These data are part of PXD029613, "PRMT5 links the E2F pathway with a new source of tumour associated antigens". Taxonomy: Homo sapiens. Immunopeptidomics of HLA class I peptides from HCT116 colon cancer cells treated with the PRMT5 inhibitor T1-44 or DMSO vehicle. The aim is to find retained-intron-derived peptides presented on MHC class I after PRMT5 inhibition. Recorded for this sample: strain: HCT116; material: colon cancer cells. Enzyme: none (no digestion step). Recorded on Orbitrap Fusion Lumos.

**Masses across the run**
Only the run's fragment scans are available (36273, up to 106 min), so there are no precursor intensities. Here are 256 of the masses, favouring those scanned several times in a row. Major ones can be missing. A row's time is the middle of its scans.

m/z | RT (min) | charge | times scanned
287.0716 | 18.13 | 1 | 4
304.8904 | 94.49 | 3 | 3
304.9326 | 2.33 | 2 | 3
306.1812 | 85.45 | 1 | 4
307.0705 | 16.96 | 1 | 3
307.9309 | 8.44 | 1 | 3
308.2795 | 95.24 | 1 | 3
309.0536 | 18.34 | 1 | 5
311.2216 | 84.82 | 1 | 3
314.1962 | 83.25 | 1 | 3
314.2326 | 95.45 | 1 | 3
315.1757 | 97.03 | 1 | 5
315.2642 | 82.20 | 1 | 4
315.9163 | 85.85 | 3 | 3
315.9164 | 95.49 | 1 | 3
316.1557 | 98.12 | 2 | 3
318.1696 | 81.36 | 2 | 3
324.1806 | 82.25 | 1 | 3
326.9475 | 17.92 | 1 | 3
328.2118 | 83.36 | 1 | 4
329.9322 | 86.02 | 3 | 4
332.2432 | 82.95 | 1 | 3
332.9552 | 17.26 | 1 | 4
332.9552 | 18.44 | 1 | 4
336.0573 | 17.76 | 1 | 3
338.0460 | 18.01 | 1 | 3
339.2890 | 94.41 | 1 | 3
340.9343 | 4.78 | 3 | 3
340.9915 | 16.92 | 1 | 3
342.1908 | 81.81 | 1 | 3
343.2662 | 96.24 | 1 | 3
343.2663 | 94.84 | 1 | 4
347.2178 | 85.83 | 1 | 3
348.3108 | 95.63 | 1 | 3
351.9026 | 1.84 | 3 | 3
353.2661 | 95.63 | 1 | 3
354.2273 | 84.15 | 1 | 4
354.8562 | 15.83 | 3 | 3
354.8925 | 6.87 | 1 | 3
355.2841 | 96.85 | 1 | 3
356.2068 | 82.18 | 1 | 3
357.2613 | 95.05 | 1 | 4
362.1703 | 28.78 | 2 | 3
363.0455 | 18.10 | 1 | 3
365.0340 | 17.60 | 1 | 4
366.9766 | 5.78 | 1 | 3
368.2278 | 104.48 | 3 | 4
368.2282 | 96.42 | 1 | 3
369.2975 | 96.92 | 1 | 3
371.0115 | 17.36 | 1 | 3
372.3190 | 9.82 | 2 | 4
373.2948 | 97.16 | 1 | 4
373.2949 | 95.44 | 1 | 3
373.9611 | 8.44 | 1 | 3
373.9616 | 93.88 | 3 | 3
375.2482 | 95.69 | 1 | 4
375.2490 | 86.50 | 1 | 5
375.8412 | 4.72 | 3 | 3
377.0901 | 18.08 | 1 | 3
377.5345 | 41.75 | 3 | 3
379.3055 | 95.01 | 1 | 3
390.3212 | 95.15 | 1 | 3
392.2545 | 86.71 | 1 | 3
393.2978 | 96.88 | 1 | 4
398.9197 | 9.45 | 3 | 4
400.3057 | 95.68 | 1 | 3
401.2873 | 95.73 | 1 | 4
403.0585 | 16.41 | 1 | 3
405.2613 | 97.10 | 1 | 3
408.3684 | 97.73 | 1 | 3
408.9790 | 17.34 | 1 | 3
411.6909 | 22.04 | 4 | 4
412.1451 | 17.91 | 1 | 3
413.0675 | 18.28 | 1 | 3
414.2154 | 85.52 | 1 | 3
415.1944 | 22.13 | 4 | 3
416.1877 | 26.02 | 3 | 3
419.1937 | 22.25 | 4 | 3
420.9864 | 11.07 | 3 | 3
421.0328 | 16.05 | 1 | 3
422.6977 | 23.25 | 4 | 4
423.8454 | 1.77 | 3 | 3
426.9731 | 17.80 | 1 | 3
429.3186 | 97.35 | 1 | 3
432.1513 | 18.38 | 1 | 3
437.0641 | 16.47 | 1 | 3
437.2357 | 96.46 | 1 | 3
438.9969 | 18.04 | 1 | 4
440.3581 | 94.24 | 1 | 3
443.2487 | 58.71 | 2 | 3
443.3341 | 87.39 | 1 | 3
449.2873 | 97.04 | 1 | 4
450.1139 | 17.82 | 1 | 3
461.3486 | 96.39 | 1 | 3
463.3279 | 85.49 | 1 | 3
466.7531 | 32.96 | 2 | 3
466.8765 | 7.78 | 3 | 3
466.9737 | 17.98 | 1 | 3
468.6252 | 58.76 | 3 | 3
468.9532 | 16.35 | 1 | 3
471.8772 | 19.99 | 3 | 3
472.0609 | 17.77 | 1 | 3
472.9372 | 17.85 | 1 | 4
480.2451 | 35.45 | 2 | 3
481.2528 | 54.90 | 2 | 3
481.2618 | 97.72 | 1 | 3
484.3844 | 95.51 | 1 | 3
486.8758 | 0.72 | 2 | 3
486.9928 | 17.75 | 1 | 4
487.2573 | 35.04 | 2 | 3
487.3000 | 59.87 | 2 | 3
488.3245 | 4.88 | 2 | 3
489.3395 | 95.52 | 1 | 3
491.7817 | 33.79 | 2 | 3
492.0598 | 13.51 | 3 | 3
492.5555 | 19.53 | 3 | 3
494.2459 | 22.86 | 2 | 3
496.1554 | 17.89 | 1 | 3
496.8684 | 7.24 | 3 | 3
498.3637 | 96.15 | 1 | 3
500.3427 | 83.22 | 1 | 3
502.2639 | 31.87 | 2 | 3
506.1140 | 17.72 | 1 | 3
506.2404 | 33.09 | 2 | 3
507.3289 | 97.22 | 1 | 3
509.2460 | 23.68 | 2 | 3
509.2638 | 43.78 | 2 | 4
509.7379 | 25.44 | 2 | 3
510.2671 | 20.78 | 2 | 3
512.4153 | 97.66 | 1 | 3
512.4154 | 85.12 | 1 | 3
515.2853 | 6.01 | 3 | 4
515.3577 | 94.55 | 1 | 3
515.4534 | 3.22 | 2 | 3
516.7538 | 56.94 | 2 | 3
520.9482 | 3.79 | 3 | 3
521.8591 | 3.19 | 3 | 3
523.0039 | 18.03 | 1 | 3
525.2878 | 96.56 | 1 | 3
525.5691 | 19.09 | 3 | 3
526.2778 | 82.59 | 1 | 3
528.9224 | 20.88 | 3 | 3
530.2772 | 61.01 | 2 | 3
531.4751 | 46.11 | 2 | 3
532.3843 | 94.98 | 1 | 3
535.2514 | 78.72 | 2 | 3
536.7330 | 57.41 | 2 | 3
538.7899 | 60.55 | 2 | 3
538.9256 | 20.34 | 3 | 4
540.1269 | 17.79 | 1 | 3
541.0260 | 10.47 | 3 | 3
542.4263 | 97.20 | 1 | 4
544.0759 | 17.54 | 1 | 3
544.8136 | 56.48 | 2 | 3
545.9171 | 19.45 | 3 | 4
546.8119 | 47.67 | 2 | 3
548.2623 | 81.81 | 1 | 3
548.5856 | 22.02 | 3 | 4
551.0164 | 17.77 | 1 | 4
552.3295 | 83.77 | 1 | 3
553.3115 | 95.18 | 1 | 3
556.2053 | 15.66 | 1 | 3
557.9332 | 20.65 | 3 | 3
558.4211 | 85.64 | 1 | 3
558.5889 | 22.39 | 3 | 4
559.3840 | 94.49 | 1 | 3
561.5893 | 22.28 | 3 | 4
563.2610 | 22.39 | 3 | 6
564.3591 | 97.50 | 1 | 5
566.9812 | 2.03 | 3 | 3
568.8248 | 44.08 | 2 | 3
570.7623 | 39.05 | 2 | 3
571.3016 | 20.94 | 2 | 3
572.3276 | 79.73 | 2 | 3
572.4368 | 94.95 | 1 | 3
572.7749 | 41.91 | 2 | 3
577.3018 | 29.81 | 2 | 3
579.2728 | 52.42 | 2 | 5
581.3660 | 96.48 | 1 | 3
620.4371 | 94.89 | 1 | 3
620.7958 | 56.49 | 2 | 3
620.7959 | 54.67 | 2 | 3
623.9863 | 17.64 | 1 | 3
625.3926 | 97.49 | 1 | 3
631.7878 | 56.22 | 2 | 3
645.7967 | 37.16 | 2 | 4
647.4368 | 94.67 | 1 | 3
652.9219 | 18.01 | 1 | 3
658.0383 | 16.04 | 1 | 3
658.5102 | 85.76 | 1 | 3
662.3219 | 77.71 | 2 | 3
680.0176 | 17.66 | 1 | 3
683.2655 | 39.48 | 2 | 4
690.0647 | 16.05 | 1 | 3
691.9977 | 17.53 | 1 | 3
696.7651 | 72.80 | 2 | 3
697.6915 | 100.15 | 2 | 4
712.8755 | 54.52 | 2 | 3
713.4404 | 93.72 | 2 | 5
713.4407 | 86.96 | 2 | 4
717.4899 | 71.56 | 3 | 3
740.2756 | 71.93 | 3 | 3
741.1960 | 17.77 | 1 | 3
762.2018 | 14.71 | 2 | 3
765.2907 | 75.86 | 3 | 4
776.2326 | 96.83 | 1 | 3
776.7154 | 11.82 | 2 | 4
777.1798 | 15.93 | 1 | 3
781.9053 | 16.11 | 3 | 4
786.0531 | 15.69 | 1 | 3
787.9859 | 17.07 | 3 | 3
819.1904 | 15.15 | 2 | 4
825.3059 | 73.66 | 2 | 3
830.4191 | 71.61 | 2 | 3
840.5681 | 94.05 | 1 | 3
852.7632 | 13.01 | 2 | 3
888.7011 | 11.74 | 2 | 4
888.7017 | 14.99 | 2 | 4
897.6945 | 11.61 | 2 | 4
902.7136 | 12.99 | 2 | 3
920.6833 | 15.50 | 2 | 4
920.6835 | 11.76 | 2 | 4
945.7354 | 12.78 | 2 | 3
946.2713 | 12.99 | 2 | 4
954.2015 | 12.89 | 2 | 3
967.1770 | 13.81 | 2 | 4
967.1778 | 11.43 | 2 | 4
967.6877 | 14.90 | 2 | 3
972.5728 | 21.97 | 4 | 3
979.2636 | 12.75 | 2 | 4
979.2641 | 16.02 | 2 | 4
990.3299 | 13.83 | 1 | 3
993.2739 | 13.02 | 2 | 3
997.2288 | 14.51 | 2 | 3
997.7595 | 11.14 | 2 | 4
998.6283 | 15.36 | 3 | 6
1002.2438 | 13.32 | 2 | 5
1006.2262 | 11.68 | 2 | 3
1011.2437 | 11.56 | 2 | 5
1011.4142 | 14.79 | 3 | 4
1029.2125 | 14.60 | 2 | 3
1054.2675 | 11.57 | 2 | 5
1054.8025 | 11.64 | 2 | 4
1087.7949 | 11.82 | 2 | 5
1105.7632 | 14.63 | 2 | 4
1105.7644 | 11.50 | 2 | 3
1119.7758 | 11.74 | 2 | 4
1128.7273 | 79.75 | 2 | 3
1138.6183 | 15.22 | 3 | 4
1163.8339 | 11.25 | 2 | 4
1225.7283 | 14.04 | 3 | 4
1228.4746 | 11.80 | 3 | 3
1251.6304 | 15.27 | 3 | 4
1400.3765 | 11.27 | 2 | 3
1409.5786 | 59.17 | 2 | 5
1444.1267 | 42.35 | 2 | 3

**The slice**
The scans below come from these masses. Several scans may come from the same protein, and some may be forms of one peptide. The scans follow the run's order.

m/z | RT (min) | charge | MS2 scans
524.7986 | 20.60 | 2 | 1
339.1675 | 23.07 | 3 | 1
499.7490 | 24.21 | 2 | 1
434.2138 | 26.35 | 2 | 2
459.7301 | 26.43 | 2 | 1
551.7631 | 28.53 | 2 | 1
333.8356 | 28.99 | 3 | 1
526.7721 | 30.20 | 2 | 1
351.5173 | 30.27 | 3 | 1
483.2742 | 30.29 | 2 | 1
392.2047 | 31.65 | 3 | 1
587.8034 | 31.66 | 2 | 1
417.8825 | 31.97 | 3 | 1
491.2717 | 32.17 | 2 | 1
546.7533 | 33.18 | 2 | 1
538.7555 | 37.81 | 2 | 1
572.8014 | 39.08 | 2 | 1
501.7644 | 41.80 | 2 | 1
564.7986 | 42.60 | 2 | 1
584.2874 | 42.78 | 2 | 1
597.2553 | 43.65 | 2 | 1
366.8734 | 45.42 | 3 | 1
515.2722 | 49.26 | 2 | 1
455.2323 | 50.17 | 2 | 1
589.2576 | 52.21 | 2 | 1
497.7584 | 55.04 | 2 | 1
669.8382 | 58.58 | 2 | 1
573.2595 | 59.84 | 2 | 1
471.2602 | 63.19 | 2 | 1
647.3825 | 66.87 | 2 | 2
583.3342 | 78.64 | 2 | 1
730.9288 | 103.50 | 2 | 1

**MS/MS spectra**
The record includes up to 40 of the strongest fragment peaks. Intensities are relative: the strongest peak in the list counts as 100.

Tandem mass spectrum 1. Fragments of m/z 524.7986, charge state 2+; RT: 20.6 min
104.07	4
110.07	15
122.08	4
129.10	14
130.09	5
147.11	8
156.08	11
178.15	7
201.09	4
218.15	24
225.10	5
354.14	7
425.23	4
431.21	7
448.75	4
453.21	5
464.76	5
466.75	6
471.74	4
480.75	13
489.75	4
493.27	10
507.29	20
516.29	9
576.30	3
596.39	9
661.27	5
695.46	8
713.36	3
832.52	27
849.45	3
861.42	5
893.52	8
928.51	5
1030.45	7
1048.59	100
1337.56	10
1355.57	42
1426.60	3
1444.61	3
Rank 1: SEHVLKKAH
Confidence: secure
Protein: Vam6/Vps39-like protein (VPS39, Q96JC1)
Explained peaks: 110.07 -> H immonium, 156.08 -> y1, 354.14 -> b3, 453.21 -> b4, 596.39 -> y5, 695.46 -> y6, 832.52 -> y7, 893.52 -> b8, 1048.59 -> precursor

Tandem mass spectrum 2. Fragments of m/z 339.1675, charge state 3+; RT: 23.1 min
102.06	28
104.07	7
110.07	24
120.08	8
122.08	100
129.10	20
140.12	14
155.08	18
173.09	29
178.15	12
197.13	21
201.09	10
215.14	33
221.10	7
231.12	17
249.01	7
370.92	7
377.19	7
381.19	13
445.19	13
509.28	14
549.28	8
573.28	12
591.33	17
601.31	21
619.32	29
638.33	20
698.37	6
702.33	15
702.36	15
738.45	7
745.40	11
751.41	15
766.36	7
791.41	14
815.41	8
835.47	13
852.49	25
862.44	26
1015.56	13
Rank 1: AELEKHM[Oxidation]AA
Confidence: secure
Protein: Ribosome-binding protein 1 (RRBP1, Q9P2E9)
Explained peaks: 102.06 -> E immonium, 110.07 -> H immonium, 173.09 -> a2, 201.09 -> b2, 381.19 -> y4-CH4SO, 445.19 -> y4, 509.28 -> y5-CH4SO, 573.28 -> y5, 638.33 -> y6-CH4SO, 702.33 -> y6, 751.41 -> y7-CH4SO, 791.41 -> b7-CH4SO, 815.41 -> y7, 862.44 -> b8-CH4SO

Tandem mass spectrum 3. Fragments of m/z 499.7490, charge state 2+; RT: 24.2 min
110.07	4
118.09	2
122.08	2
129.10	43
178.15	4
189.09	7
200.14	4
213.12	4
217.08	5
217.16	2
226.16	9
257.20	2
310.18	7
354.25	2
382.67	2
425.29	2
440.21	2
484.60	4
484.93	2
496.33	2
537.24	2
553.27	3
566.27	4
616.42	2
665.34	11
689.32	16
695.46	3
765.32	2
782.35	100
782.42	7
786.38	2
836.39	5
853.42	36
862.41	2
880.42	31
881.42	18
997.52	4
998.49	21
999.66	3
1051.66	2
Rank 1: SEKAHNDVV
Confidence: secure
Protein: Poly [ADP-ribose] polymerase tankyrase-2 (TNKS2, Q9H2K2)
Explained peaks: 110.07 -> H immonium, 118.09 -> y1, 189.09 -> a2, 217.08 -> b2, 217.16 -> y2, 382.67 -> b7-H2O^2, 553.27 -> b5, 765.32 -> b7-NH3, 782.35 -> b7, 782.42 -> y7, 853.42 -> a8, 881.42 -> b8, 998.49 -> precursor

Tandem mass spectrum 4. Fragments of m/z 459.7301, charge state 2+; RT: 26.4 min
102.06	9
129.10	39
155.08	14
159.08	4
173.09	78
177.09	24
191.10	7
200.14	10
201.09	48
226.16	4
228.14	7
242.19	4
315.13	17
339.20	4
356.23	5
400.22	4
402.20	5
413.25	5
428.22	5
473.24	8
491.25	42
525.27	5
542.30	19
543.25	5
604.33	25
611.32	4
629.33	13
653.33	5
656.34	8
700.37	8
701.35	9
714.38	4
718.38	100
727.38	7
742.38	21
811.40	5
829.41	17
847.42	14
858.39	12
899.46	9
Rank 1: AENLKGESA
Confidence: secure
Protein: Golgin subfamily A member 2 (GOLGA2, Q08379)
Explained peaks: 102.06 -> E immonium, 159.08 -> y2-H2O, 173.09 -> a2, 177.09 -> y2, 200.14 -> internal-NL-CO, 201.09 -> b2, 228.14 -> internal-NL, 242.19 -> internal-LK, 315.13 -> b3, 356.23 -> internal-NLK, 400.22 -> a4, 402.20 -> internal-KGES, 413.25 -> internal-NLKG, 428.22 -> b4, 473.24 -> y5-H2O, 491.25 -> y5, 604.33 -> y6, 700.37 -> y7-H2O, 701.35 -> y7-NH3, 714.38 -> a7, 718.38 -> y7, 742.38 -> b7, 811.40 -> b8-H2O, 829.41 -> b8, 847.42 -> y8

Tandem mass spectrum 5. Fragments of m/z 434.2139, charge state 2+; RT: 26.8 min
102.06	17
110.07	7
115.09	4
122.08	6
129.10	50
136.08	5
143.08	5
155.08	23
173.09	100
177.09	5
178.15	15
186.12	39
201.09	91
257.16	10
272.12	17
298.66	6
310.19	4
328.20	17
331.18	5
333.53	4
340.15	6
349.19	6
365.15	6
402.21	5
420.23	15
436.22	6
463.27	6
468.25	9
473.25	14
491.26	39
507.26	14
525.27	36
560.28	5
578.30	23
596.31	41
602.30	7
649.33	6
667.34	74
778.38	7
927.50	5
Rank 1: AEAAGKYSA
Confidence: secure
Protein: Sperm-associated antigen 1 (SPAG1, Q07617)
Explained peaks: 102.06 -> E immonium, 115.09 -> internal-AA-CO, 136.08 -> Y immonium, 143.08 -> internal-AA, 173.09 -> a2, 177.09 -> y2, 186.12 -> internal-GK, 201.09 -> b2, 257.16 -> internal-AGK, 272.12 -> b3, 298.66 -> y6^2, 328.20 -> internal-AAGK, 340.15 -> y3, 349.19 -> internal-GKY, 420.23 -> internal-AGKY, 436.22 -> internal-GKYS, 468.25 -> y4, 507.26 -> y5-H2O, 525.27 -> y5, 578.30 -> y6-H2O, 596.31 -> y6, 649.33 -> y7-H2O, 667.34 -> y7, 778.38 -> b8

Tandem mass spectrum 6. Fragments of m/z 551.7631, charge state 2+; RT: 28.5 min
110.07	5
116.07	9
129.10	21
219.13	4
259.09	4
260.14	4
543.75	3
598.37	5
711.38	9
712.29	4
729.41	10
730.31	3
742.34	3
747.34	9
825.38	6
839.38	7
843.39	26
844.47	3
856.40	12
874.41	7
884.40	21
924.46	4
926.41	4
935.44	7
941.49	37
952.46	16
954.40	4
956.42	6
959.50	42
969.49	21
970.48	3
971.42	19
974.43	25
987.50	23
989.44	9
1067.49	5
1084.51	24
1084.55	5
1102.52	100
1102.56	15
Rank 1: KMTEEQHSL
Confidence: secure
Protein: Intraflagellar transport protein 74 homolog (IFT74, Q96LB3)
Explained peaks: 110.07 -> H immonium, 219.13 -> y2, 260.14 -> b2, 730.31 -> b6-NH3, 742.34 -> y6, 747.34 -> b6, 825.38 -> y7-H2O, 843.39 -> y7, 856.40 -> a7, 884.40 -> b7, 954.40 -> b8-NH3, 956.42 -> y8-H2O, 971.42 -> b8, 974.43 -> y8, 1102.52 -> precursor

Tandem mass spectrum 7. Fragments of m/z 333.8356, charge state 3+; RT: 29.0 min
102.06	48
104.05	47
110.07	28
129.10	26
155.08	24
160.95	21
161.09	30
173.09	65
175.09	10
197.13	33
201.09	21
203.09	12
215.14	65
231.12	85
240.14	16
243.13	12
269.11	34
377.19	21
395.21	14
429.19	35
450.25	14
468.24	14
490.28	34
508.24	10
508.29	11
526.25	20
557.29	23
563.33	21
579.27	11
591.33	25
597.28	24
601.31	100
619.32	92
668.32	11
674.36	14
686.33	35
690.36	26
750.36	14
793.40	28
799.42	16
Relative to scan 2, this peptide measures about 16.00 Da lighter. Shared peaks include scan 2's b2. Shifted by that mass: that scan's y4 to 429.19, y5 to 557.29, y6 to 686.33, y7 to 799.42.
Rank 1: AELEKHMAA
Confidence: secure
Protein: Ribosome-binding protein 1 (RRBP1, Q9P2E9)
Explained peaks: 102.06 -> E immonium, 104.05 -> M immonium, 110.07 -> H immonium, 161.09 -> y2, 173.09 -> a2, 201.09 -> b2, 377.19 -> internal-EKH-H2O, 395.21 -> internal-EKH, 429.19 -> y4, 468.24 -> internal-KHMA, 508.29 -> internal-LEKH, 526.25 -> internal-EKHM, 557.29 -> y5, 668.32 -> y6-H2O, 686.33 -> y6, 690.36 -> b6-H2O, 799.42 -> y7

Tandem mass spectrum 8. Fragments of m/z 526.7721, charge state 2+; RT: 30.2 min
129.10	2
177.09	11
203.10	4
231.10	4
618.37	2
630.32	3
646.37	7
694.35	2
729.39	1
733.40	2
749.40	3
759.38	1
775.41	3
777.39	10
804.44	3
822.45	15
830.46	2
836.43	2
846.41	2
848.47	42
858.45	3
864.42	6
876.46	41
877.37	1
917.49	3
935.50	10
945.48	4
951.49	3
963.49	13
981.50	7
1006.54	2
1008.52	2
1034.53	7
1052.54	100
Rank 1: TEKRDFVSA
Confidence: secure
Protein: H(+)/Cl(-) exchange transporter 7 (CLCN7, P51798)
Explained peaks: 177.09 -> y2, 203.10 -> a2, 231.10 -> b2, 630.32 -> b5, 694.35 -> y6, 749.40 -> a6, 759.38 -> b6-H2O, 777.39 -> b6, 804.44 -> y7-H2O, 822.45 -> y7, 848.47 -> a7, 858.45 -> b7-H2O, 876.46 -> b7, 935.50 -> a8, 945.48 -> b8-H2O, 951.49 -> y8, 963.49 -> b8, 1052.54 -> precursor

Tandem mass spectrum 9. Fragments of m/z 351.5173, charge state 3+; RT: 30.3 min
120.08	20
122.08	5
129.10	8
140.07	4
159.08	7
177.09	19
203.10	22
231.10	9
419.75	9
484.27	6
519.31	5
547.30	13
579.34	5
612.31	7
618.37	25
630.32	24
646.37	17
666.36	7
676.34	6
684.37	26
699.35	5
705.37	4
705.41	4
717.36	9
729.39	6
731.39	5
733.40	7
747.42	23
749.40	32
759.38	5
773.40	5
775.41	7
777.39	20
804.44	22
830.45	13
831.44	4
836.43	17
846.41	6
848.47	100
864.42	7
The same neutral mass as scan 8, at another charge and at about the same time. Recurring here: that scan's b2, b5, b6 and y2.
Rank 1: TEKRDFVSA
Confidence: secure
Protein: H(+)/Cl(-) exchange transporter 7 (CLCN7, P51798)
Explained peaks: 120.08 -> F immonium, 159.08 -> y2-H2O, 177.09 -> y2, 203.10 -> a2, 231.10 -> b2, 547.30 -> internal-KRDF, 612.31 -> b5-H2O, 630.32 -> b5, 676.34 -> y6-H2O, 749.40 -> a6, 759.38 -> b6-H2O, 777.39 -> b6, 804.44 -> y7-H2O

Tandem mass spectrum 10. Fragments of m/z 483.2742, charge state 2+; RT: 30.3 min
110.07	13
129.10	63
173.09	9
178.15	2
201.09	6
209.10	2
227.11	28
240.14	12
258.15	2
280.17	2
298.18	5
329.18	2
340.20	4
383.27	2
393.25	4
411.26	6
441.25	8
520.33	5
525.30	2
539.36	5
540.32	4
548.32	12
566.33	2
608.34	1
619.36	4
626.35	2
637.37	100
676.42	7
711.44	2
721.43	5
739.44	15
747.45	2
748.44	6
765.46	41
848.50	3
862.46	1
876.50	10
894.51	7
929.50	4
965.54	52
Rank 1: AEKPVTIHA
Confidence: secure
Protein: Insulin-like growth factor 2 mRNA-binding protein 2 (IGF2BP2, Q9Y6M1)
Explained peaks: 110.07 -> H immonium, 173.09 -> a2, 201.09 -> b2, 209.10 -> y2-H2O, 227.11 -> y2, 240.14 -> internal-EK-H2O, 258.15 -> internal-EK, 280.17 -> internal-PVT-H2O, 298.18 -> internal-PVT, 329.18 -> b3, 340.20 -> y3, 411.26 -> internal-PVTI, 441.25 -> y4, 525.30 -> b5, 540.32 -> y5, 548.32 -> internal-PVTIH, 608.34 -> b6-H2O, 619.36 -> y6-H2O, 626.35 -> b6, 637.37 -> y6, 711.44 -> a7, 721.43 -> b7-H2O, 739.44 -> b7, 747.45 -> y7-H2O, 748.44 -> y7-NH3, 765.46 -> y7, 848.50 -> a8, 876.50 -> b8, 894.51 -> y8, 965.54 -> precursor

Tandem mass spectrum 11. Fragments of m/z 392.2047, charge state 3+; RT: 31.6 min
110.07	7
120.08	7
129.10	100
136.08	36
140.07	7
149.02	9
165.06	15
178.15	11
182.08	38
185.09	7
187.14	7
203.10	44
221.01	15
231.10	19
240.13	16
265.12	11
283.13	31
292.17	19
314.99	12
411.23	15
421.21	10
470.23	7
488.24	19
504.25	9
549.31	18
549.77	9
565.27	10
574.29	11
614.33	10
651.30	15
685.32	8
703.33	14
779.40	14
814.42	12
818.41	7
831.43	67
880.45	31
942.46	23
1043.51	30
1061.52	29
Rank 1: ITEKEYKTY
Confidence: secure
Protein: Ubiquitin carboxyl-terminal hydrolase 39 (USP39, Q53GS9)
Explained peaks: 136.08 -> Y immonium, 182.08 -> y1, 187.14 -> a2, 203.10 -> internal-TE-CO, 231.10 -> internal-TE, 265.12 -> y2-H2O, 283.13 -> y2, 292.17 -> internal-YK, 411.23 -> y3, 421.21 -> internal-KEY, 488.24 -> internal-TEKE, 549.31 -> internal-KEYK, 574.29 -> y4, 685.32 -> y5-H2O, 703.33 -> y5, 831.43 -> y6, 942.46 -> y7-H2O, 1043.51 -> y8-H2O, 1061.52 -> y8

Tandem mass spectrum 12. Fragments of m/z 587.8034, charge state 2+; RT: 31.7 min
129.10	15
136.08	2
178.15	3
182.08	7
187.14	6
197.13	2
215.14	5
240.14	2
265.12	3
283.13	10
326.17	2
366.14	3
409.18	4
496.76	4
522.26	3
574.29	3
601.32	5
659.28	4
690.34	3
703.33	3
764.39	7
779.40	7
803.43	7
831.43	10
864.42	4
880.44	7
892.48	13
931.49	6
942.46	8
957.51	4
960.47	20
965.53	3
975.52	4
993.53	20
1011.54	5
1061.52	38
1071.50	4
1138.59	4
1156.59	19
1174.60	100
Same neutral mass as scan 11, at another charge and at about the same time. Recurring here: scan 11's y1, y2, y4, y5, y6 and y8.
Rank 1: ITEKEYKTY
Confidence: secure
Protein: Ubiquitin carboxyl-terminal hydrolase 39 (USP39, Q53GS9)
Explained peaks: 136.08 -> Y immonium, 182.08 -> y1, 187.14 -> a2, 197.13 -> b2-H2O, 215.14 -> b2, 265.12 -> y2-H2O, 283.13 -> y2, 326.17 -> b3-H2O, 522.26 -> y8-H2O^2, 574.29 -> y4, 601.32 -> b5, 703.33 -> y5, 764.39 -> b6, 831.43 -> y6, 892.48 -> b7, 942.46 -> y7-H2O, 960.47 -> y7, 965.53 -> a8, 975.52 -> b8-H2O, 993.53 -> b8, 1061.52 -> y8, 1174.60 -> precursor

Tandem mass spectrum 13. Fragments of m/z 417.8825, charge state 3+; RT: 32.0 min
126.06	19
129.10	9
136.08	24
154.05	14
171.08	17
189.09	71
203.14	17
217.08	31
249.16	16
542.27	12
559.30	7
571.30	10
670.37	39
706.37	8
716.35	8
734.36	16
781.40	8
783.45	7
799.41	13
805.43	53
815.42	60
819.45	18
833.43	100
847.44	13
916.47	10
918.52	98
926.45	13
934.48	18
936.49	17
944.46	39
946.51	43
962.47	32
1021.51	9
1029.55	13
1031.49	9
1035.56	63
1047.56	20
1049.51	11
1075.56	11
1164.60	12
Rank 1: SEVNRGDKYIA
Confidence: probable
Protein: Kinesin-1 heavy chain (KIF5B, P33176)
Explained peaks: 136.08 -> Y immonium, 189.09 -> a2, 203.14 -> y2, 217.08 -> b2, 936.49 -> y8, 1021.51 -> a9, 1031.49 -> b9-H2O, 1035.56 -> y9, 1049.51 -> b9, 1164.60 -> y10

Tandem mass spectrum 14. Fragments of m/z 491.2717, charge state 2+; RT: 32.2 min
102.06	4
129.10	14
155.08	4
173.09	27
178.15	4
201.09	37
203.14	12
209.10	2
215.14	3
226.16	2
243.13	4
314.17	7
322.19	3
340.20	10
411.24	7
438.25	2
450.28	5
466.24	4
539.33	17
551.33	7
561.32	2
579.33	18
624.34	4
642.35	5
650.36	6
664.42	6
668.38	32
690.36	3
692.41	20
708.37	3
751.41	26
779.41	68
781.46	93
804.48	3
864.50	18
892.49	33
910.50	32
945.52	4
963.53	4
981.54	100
Rank 1: AELEKAHLA
Confidence: secure
Protein: Vam6/Vps39-like protein (VPS39, Q96JC1)
Explained peaks: 102.06 -> E immonium, 173.09 -> a2, 201.09 -> b2, 203.14 -> y2, 209.10 -> internal-AH, 215.14 -> internal-EL-CO, 243.13 -> internal-EL, 314.17 -> b3, 322.19 -> y3-H2O, 340.20 -> y3, 411.24 -> y4, 450.28 -> internal-KAHL, 466.24 -> internal-EKAH, 539.33 -> y5, 624.34 -> b6-H2O, 642.35 -> b6, 650.36 -> y6-H2O, 668.38 -> y6, 751.41 -> a7, 779.41 -> b7, 781.46 -> y7, 864.50 -> a8, 892.49 -> b8, 910.50 -> y8, 981.54 -> precursor

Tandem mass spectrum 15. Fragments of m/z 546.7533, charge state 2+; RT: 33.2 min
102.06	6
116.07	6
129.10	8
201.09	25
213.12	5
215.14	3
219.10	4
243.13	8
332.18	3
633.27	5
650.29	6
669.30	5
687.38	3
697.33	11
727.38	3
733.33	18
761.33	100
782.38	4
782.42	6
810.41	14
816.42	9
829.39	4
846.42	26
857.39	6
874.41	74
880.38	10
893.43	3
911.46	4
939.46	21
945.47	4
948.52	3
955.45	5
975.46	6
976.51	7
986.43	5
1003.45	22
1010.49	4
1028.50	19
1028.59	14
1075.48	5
Rank 1: M[Oxidation]EERAQLEA
Confidence: secure
Protein: Golgin subfamily A member 2 (GOLGA2, Q08379)
Explained peaks: 102.06 -> E immonium, 201.09 -> y2-H2O, 215.14 -> internal-LE-CO, 219.10 -> y2, 243.13 -> internal-LE, 332.18 -> y3, 633.27 -> b5, 687.38 -> y6, 697.33 -> b6-CH4SO, 733.33 -> a6, 761.33 -> b6, 810.41 -> b7-CH4SO, 816.42 -> y7, 846.42 -> a7, 857.39 -> b7-NH3, 874.41 -> b7, 939.46 -> b8-CH4SO, 945.47 -> y8, 975.46 -> a8, 986.43 -> b8-NH3, 1003.45 -> b8

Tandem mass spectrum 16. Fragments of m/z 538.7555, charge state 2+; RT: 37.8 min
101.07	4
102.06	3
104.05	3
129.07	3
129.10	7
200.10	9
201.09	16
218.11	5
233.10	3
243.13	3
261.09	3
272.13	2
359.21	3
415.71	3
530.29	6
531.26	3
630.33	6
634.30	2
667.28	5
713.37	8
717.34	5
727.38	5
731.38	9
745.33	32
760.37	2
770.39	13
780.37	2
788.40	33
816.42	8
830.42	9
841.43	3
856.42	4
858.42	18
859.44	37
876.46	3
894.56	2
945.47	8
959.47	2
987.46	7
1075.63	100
Against scan 15, this peptide measures about 16.00 Da lighter. The peaks in common include scan 15's y7 and y8. Moved by the same mass: that scan's b6 to 745.33, b7 to 858.42, b8 to 987.46.
Rank 1: MEERAQLEA
Confidence: secure
Protein: Golgin subfamily A member 2 (GOLGA2, Q08379)
Explained peaks: 101.07 -> Q immonium, 102.06 -> E immonium, 104.05 -> M immonium, 201.09 -> y2-H2O, 233.10 -> a2, 261.09 -> b2, 717.34 -> a6, 745.33 -> b6, 816.42 -> y7, 830.42 -> a7, 858.42 -> b7, 945.47 -> y8, 959.47 -> a8, 987.46 -> b8
Probably co-isolated: KMVGDVTGAQA [z=2] - 218.11 -> y2, 359.21 -> b3, 531.26 -> b5, 630.33 -> b6, 731.38 -> b7, 788.40 -> b8, 859.44 -> b9

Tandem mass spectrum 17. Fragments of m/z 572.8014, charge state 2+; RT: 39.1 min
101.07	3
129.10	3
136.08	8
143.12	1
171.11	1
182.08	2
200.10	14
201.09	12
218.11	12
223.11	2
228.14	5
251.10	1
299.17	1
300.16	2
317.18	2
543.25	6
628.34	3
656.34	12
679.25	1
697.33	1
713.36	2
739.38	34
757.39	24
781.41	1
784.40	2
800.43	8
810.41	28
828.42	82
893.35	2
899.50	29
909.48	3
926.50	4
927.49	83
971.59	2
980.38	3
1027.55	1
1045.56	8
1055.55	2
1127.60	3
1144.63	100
Rank 1: REQEITAVQA
Confidence: secure
Protein: Ribosome-binding protein 1 (RRBP1, Q9P2E9)
Explained peaks: 101.07 -> Q immonium, 143.12 -> internal-AV-CO, 171.11 -> internal-AV, 200.10 -> y2-H2O, 201.09 -> y2-NH3, 218.11 -> y2, 228.14 -> internal-VQ, 299.17 -> y3-H2O, 300.16 -> y3-NH3, 317.18 -> y3, 543.25 -> b4, 628.34 -> a5, 656.34 -> b5, 739.38 -> b6-H2O, 757.39 -> b6, 800.43 -> a7, 810.41 -> b7-H2O, 828.42 -> b7, 899.50 -> a8, 909.48 -> b8-H2O, 927.49 -> b8, 1055.55 -> b9

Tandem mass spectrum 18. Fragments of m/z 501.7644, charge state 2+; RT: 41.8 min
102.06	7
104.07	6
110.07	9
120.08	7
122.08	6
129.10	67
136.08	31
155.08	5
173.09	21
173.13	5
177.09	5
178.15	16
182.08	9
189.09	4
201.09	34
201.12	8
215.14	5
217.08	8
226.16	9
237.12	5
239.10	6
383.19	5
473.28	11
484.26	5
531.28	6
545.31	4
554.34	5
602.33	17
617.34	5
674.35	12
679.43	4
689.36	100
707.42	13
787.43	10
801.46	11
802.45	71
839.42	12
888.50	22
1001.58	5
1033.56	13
Rank 1: AEISENLRA
Confidence: secure
Protein: Breakpoint cluster region protein (BCR, P11274)
Explained peaks: 102.06 -> E immonium, 173.09 -> a2, 173.13 -> internal-IS-CO, 189.09 -> internal-SE-CO, 201.09 -> b2, 201.12 -> internal-IS, 217.08 -> internal-SE, 383.19 -> b4-H2O, 473.28 -> y4, 602.33 -> y5, 689.36 -> y6, 802.45 -> y7

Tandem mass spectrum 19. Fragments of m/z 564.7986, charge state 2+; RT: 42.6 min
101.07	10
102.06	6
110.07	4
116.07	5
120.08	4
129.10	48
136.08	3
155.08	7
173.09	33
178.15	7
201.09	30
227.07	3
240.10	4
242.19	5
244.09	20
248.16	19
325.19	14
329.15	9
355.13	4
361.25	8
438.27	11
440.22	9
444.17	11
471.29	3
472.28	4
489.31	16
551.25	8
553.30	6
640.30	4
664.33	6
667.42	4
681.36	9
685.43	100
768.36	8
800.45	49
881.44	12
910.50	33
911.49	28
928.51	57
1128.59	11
Rank 1: AEQDPVQLKT
Confidence: secure
Protein: Ribosome-binding protein 1 (RRBP1, Q9P2E9)
Explained peaks: 101.07 -> Q immonium, 102.06 -> y1-H2O, 173.09 -> a2, 201.09 -> b2, 242.19 -> internal-LK, 244.09 -> internal-QD, 248.16 -> y2, 325.19 -> internal-PVQ, 329.15 -> b3, 361.25 -> y3, 438.27 -> internal-PVQL, 440.22 -> internal-QDPV, 444.17 -> b4, 471.29 -> y4-H2O, 472.28 -> y4-NH3, 489.31 -> y4, 640.30 -> b6, 667.42 -> y6-H2O, 685.43 -> y6, 768.36 -> b7, 800.45 -> y7, 881.44 -> b8, 910.50 -> y8-H2O, 911.49 -> y8-NH3, 928.51 -> y8, 1128.59 -> precursor

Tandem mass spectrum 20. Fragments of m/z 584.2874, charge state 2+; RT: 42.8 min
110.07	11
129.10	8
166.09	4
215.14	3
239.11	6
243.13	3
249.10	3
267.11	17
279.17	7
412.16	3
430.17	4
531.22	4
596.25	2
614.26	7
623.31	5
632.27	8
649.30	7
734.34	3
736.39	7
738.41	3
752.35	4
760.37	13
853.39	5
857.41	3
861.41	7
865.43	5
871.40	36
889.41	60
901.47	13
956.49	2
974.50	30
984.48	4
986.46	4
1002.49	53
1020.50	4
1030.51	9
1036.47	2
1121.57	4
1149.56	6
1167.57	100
Rank 1: HEYTTKEIF
Confidence: secure
Protein: DNA topoisomerase 1 (TOP1, P11387)
Explained peaks: 110.07 -> H immonium, 166.09 -> y1, 215.14 -> internal-EI-CO, 239.11 -> a2, 243.13 -> internal-EI, 249.10 -> b2-H2O, 267.11 -> b2, 279.17 -> y2, 412.16 -> b3-H2O, 430.17 -> b3, 531.22 -> b4, 614.26 -> b5-H2O, 632.27 -> b5, 738.41 -> y6, 760.37 -> b6, 861.41 -> a7, 871.40 -> b7-H2O, 889.41 -> b7, 901.47 -> y7, 974.50 -> a8, 984.48 -> b8-H2O, 1002.49 -> b8, 1030.51 -> y8, 1167.57 -> precursor

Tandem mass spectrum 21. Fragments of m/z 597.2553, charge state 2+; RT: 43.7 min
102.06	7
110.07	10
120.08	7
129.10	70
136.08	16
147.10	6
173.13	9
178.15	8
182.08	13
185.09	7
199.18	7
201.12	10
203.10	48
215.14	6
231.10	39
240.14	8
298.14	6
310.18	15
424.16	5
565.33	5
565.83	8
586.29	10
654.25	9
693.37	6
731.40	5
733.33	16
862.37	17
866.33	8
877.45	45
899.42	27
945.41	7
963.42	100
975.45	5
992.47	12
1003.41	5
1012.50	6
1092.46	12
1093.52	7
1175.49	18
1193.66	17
Rank 1: TETEM[Oxidation]FEKY
Confidence: secure
Protein: Cilia- and flagella-associated protein 263 (CFAP263, Q9H0I3)
Explained peaks: 102.06 -> E immonium, 120.08 -> F immonium, 136.08 -> Y immonium, 182.08 -> y1, 203.10 -> a2, 231.10 -> b2, 310.18 -> y2, 424.16 -> internal-EM[Oxidation]F, 586.29 -> y4, 733.33 -> y5, 862.37 -> y6, 866.33 -> b7-H2O, 899.42 -> y7-CH4SO, 945.41 -> y7-H2O, 963.42 -> y7, 1092.46 -> y8

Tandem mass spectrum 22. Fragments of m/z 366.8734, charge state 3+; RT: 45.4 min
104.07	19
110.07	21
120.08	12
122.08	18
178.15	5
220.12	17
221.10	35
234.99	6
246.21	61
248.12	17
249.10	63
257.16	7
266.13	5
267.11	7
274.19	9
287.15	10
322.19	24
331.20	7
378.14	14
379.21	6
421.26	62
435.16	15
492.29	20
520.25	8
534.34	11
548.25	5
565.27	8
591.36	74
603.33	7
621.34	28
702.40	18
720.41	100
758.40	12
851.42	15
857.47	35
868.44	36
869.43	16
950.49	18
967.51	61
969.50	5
Rank 1: LQHEGIFRV
Confidence: secure
Protein: SLIT-ROBO Rho GTPase-activating protein 2 (SRGAP2, O75044) (or a close relative)
Explained peaks: 110.07 -> H immonium, 120.08 -> F immonium, 249.10 -> internal-HE-H2O, 257.16 -> y2-NH3, 266.13 -> internal-QH, 267.11 -> internal-HE, 274.19 -> y2, 379.21 -> b3, 421.26 -> y3, 534.34 -> y4, 548.25 -> b5-NH3, 565.27 -> b5, 591.36 -> y5, 702.40 -> y6-H2O, 720.41 -> y6, 857.47 -> y7, 967.51 -> y8-H2O

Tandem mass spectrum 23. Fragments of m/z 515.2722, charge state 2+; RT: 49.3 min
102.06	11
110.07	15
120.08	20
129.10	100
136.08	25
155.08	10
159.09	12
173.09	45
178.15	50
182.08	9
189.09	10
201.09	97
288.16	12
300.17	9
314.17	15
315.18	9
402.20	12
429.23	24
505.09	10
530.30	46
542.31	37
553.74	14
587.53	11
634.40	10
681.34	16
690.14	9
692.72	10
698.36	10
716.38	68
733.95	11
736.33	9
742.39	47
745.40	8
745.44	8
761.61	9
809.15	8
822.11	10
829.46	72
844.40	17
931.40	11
Rank 1: AELWKNPTA
Confidence: secure
Protein: Ubiquitin-conjugating enzyme E2 C (UBE2C, O00762)
Explained peaks: 102.06 -> E immonium, 159.09 -> W immonium, 173.09 -> a2, 201.09 -> b2, 288.16 -> y3, 300.17 -> internal-LW, 314.17 -> b3, 315.18 -> internal-WK, 402.20 -> y4, 429.23 -> internal-WKN, 530.30 -> y5, 542.31 -> internal-LWKN, 698.36 -> y6-H2O, 716.38 -> y6, 742.39 -> b6, 829.46 -> y7

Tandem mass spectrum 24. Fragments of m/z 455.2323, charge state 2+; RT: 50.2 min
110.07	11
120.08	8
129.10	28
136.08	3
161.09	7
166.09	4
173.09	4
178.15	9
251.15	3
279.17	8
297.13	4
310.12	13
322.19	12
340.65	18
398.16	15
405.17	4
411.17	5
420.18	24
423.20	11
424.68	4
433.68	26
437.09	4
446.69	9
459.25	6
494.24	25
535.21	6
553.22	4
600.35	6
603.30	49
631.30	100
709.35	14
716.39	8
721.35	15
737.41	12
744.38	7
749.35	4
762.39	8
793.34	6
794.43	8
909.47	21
Rank 1: DGHLAHIF
Confidence: secure
Protein: Nuclear prelamin A recognition factor (NARF, Q9UHQ1)
Explained peaks: 110.07 -> H immonium, 120.08 -> F immonium, 166.09 -> y1, 279.17 -> y2, 310.12 -> b3, 322.19 -> internal-HLA, 423.20 -> b4, 459.25 -> internal-HLAH, 494.24 -> b5, 600.35 -> y5, 603.30 -> a6, 631.30 -> b6, 716.39 -> a7, 737.41 -> y6, 744.38 -> b7, 794.43 -> y7

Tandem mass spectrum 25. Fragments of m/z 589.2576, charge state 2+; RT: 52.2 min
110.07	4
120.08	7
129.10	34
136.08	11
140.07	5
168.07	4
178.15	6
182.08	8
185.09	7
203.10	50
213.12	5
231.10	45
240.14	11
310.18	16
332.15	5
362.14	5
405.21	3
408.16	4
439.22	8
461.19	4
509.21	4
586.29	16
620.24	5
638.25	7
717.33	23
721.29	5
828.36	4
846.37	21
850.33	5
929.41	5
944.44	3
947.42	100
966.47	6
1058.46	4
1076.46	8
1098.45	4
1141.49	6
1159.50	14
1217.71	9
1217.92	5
Compared with scan 21, the neutral mass is about 16.00 Da lighter. Recurring here: that scan's b2, y1, y2 and y4. Moved by the same mass: that scan's y5 to 717.33, y6 to 846.37, y7 to 947.42, y8 to 1076.46.
Rank 1: TETEMFEKY
Confidence: secure
Protein: Cilia- and flagella-associated protein 263 (CFAP263, Q9H0I3)
Explained peaks: 120.08 -> F immonium, 136.08 -> Y immonium, 182.08 -> y1, 203.10 -> a2, 231.10 -> b2, 310.18 -> y2, 332.15 -> b3, 362.14 -> internal-TEM, 405.21 -> internal-FEK, 408.16 -> internal-EMF, 439.22 -> y3, 461.19 -> b4, 509.21 -> internal-TEMF, 586.29 -> y4, 717.33 -> y5, 721.29 -> b6-H2O, 828.36 -> y6-H2O, 846.37 -> y6, 850.33 -> b7-H2O, 929.41 -> y7-H2O, 947.42 -> y7, 1058.46 -> y8-H2O, 1076.46 -> y8

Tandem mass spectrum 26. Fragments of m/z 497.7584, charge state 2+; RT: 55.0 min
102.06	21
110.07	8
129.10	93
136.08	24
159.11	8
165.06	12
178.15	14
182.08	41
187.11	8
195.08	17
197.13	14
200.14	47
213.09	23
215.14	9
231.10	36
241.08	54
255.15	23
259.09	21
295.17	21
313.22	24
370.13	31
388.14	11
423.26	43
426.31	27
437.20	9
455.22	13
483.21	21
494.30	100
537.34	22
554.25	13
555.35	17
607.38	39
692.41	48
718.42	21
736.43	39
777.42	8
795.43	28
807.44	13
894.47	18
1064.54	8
Rank 1: EEEIAKLY
Confidence: secure
Protein: Kinesin-1 heavy chain (KIF5B, P33176)
Explained peaks: 102.06 -> a1, 136.08 -> Y immonium, 182.08 -> y1, 200.14 -> internal-AK, 231.10 -> a2, 241.08 -> b2-H2O, 259.09 -> b2, 295.17 -> y2, 313.22 -> internal-IAK, 370.13 -> b3-H2O, 388.14 -> b3, 423.26 -> y3, 426.31 -> internal-IAKL, 483.21 -> b4-H2O, 494.30 -> y4, 554.25 -> b5-H2O, 607.38 -> y5, 718.42 -> y6-H2O, 736.43 -> y6, 795.43 -> b7-H2O

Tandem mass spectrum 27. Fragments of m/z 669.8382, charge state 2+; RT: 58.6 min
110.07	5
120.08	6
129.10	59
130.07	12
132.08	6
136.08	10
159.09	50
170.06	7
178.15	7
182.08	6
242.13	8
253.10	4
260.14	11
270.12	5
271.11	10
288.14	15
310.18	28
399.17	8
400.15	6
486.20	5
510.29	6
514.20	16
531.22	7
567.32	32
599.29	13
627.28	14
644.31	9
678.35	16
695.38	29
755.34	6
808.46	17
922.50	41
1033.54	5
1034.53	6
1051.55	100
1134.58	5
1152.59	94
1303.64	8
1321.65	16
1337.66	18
Rank 1: WTENIQGSIKY
Confidence: secure
Protein: DNA topoisomerase 1 (TOP1, P11387)
Explained peaks: 136.08 -> Y immonium, 159.09 -> W immonium, 182.08 -> y1, 260.14 -> a2, 270.12 -> b2-H2O, 288.14 -> b2, 310.18 -> y2, 399.17 -> b3-H2O, 510.29 -> y4, 514.20 -> b4-NH3, 531.22 -> b4, 567.32 -> y5, 627.28 -> b5-NH3, 644.31 -> b5, 678.35 -> y6-NH3, 695.38 -> y6, 755.34 -> b6-NH3, 808.46 -> y7, 922.50 -> y8, 1033.54 -> y9-H2O, 1034.53 -> y9-NH3, 1051.55 -> y9, 1134.58 -> y10-H2O, 1152.59 -> y10

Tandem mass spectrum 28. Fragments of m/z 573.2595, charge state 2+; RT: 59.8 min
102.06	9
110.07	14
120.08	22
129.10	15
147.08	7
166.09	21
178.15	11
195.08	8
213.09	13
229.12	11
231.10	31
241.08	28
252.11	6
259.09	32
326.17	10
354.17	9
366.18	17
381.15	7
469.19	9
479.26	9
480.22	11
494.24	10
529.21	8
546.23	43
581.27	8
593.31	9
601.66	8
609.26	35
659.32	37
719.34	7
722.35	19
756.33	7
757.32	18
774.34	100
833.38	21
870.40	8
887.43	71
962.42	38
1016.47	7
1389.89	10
Rank 1: EEIDIHNEF
Confidence: secure
Protein: Polyphosphoinositide phosphatase (FIG4, Q92562)
Explained peaks: 102.06 -> a1, 110.07 -> H immonium, 120.08 -> F immonium, 166.09 -> y1, 229.12 -> internal-ID, 231.10 -> a2, 241.08 -> b2-H2O, 252.11 -> internal-HN, 259.09 -> b2, 354.17 -> b3-H2O, 366.18 -> internal-DIH, 381.15 -> internal-HNE, 469.19 -> b4-H2O, 479.26 -> internal-IDIH, 480.22 -> internal-DIHN, 494.24 -> internal-IHNE, 529.21 -> y4-NH3, 546.23 -> y4, 659.32 -> y5, 719.34 -> b6-H2O, 756.33 -> y6-H2O, 757.32 -> y6-NH3, 774.34 -> y6, 833.38 -> b7-H2O, 870.40 -> y7-NH3, 887.43 -> y7, 962.42 -> b8-H2O, 1016.47 -> y8

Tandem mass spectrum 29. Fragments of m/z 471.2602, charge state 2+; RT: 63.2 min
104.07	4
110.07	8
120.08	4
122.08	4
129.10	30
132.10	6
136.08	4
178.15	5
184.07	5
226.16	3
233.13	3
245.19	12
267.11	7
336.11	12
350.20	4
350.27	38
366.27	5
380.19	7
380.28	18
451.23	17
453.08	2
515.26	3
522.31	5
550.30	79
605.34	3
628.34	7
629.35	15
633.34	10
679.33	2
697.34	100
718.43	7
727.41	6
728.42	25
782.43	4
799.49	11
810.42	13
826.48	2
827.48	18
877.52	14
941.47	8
Rank 1: HEIAVM[Oxidation]LL
Confidence: secure
Protein: 26S proteasome non-ATPase regulatory subunit 10 (PSMD10, O75832)
Explained peaks: 110.07 -> H immonium, 132.10 -> y1, 245.19 -> y2, 267.11 -> b2, 380.19 -> b3, 451.23 -> b4, 522.31 -> a5, 550.30 -> b5, 633.34 -> b6-CH4SO, 679.33 -> b6-H2O, 697.34 -> b6, 782.43 -> a7, 810.42 -> b7

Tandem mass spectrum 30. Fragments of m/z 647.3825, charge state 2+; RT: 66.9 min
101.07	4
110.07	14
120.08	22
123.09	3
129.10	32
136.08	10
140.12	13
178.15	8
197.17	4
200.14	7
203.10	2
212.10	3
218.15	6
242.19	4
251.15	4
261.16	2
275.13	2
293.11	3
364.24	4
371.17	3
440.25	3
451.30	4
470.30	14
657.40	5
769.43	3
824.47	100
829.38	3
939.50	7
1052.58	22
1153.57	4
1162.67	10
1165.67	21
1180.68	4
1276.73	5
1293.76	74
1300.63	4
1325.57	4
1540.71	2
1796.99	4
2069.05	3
Rank 1: KLLDPRIYYI
Confidence: secure
Protein: MAL-like protein (MALL, Q13021)
Explained peaks: 136.08 -> Y immonium, 242.19 -> b2, 470.30 -> b4, 824.47 -> y6, 939.50 -> y7, 1052.58 -> y8, 1162.67 -> b9, 1165.67 -> y9, 1293.76 -> precursor

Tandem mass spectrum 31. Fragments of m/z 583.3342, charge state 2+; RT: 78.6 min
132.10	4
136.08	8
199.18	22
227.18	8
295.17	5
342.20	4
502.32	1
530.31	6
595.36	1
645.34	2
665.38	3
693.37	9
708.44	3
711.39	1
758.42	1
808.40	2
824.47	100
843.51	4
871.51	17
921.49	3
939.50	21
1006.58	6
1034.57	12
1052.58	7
Compared with scan 30, the neutral mass is about 128.10 Da lighter. Shared peaks include that scan's y6, y7 and y8. Moved by the same mass: scan 30's b4 to 342.20 (b3 here), b9 to 1034.57 (b8 here).
Rank 1: LLDPRIYYI
Confidence: secure
Protein: MAL-like protein (MALL, Q13021)
Explained peaks: 132.10 -> y1, 136.08 -> Y immonium, 199.18 -> a2, 227.18 -> b2, 295.17 -> y2, 342.20 -> b3, 530.31 -> internal-PRIY, 595.36 -> b5, 693.37 -> internal-PRIYY, 708.44 -> b6, 824.47 -> y6, 843.51 -> a7, 871.51 -> b7, 921.49 -> y7-H2O, 939.50 -> y7, 1006.58 -> a8, 1034.57 -> b8, 1052.58 -> y8

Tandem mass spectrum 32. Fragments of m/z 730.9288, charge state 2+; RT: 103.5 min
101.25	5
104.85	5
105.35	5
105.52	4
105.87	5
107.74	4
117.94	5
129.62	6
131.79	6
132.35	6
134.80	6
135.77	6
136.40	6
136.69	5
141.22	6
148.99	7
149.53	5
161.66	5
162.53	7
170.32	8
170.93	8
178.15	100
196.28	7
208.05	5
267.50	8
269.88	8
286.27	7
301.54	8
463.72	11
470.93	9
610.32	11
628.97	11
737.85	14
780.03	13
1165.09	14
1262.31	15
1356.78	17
Rank 1: unassigned

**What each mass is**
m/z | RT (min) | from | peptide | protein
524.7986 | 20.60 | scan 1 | SEHVLKKAH | VPS39
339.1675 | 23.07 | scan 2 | AELEKHM[Oxidation]AA | RRBP1
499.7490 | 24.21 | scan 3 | SEKAHNDVV | TNKS2
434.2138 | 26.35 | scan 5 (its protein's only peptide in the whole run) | AEAAGKYSA | SPAG1 (rests on one peptide)
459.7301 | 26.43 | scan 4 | AENLKGESA | GOLGA2
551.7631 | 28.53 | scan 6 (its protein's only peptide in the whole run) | KMTEEQHSL | IFT74 (rests on one peptide)
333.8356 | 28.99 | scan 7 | AELEKHMAA | RRBP1
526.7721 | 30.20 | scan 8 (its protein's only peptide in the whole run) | TEKRDFVSA | CLCN7 (rests on one peptide)
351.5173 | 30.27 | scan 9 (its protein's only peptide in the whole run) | TEKRDFVSA | CLCN7 (rests on one peptide)
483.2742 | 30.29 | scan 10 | AEKPVTIHA | IGF2BP2
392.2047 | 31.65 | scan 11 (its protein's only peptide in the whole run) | ITEKEYKTY | USP39 (rests on one peptide)
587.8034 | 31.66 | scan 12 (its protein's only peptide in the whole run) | ITEKEYKTY | USP39 (rests on one peptide)
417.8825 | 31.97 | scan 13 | SEVNRGDKYIA | KIF5B
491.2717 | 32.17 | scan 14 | AELEKAHLA | VPS39
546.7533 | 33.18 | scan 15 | M[Oxidation]EERAQLEA | GOLGA2
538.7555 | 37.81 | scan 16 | MEERAQLEA | GOLGA2
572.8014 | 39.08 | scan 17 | REQEITAVQA | RRBP1
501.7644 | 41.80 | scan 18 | AEISENLRA | BCR
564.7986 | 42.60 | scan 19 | AEQDPVQLKT | RRBP1
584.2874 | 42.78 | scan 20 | HEYTTKEIF | TOP1
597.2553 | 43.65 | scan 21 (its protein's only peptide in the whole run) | TETEM[Oxidation]FEKY | CFAP263 (rests on one peptide)
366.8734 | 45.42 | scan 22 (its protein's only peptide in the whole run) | LQHEGIFRV | SRGAP2 (or a close relative) (rests on one peptide)
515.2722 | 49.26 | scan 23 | AELWKNPTA | UBE2C
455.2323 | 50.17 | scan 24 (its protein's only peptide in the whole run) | DGHLAHIF | NARF (rests on one peptide)
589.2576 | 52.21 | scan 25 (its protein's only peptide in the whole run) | TETEMFEKY | CFAP263 (rests on one peptide)
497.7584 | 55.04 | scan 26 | EEEIAKLY | KIF5B
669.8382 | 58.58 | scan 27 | WTENIQGSIKY | TOP1
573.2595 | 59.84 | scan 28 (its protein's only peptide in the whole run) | EEIDIHNEF | FIG4 (rests on one peptide)
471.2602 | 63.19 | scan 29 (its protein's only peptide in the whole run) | HEIAVM[Oxidation]LL | PSMD10 (rests on one peptide)
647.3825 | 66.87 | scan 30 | KLLDPRIYYI | MALL
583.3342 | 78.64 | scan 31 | LLDPRIYYI | MALL
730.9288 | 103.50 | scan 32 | no label | -

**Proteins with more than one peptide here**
- Scans 1 and 14: 2 peptides of Vam6/Vps39-like protein (VPS39, Q96JC1). These scans cover residues 407-415 and 492-500 of its 886 residues.
- Scans 2, 7, 17 and 19: 3 peptides of Ribosome-binding protein 1 (RRBP1, Q9P2E9). These scans cover residues 751-760, 1203-1211 and 1283-1292 of its 1410 residues.
- Scans 4, 15 and 16: 2 peptides of Golgin subfamily A member 2 (GOLGA2, Q08379). These scans cover residues 369-377 and 397-405 of its 1002 residues.
- Scans 13 and 26: 2 peptides of Kinesin-1 heavy chain (KIF5B, P33176). These scans cover residues 21-31 and 422-429 of its 963 residues.
- Scans 20 and 27: 2 peptides of DNA topoisomerase 1 (TOP1, P11387). These scans cover residues 266-274 and 416-426 of its 765 residues.
- Scans 30 and 31: 2 peptides of MAL-like protein (MALL, Q13021). These scans cover residues 119-128 of its 153 residues.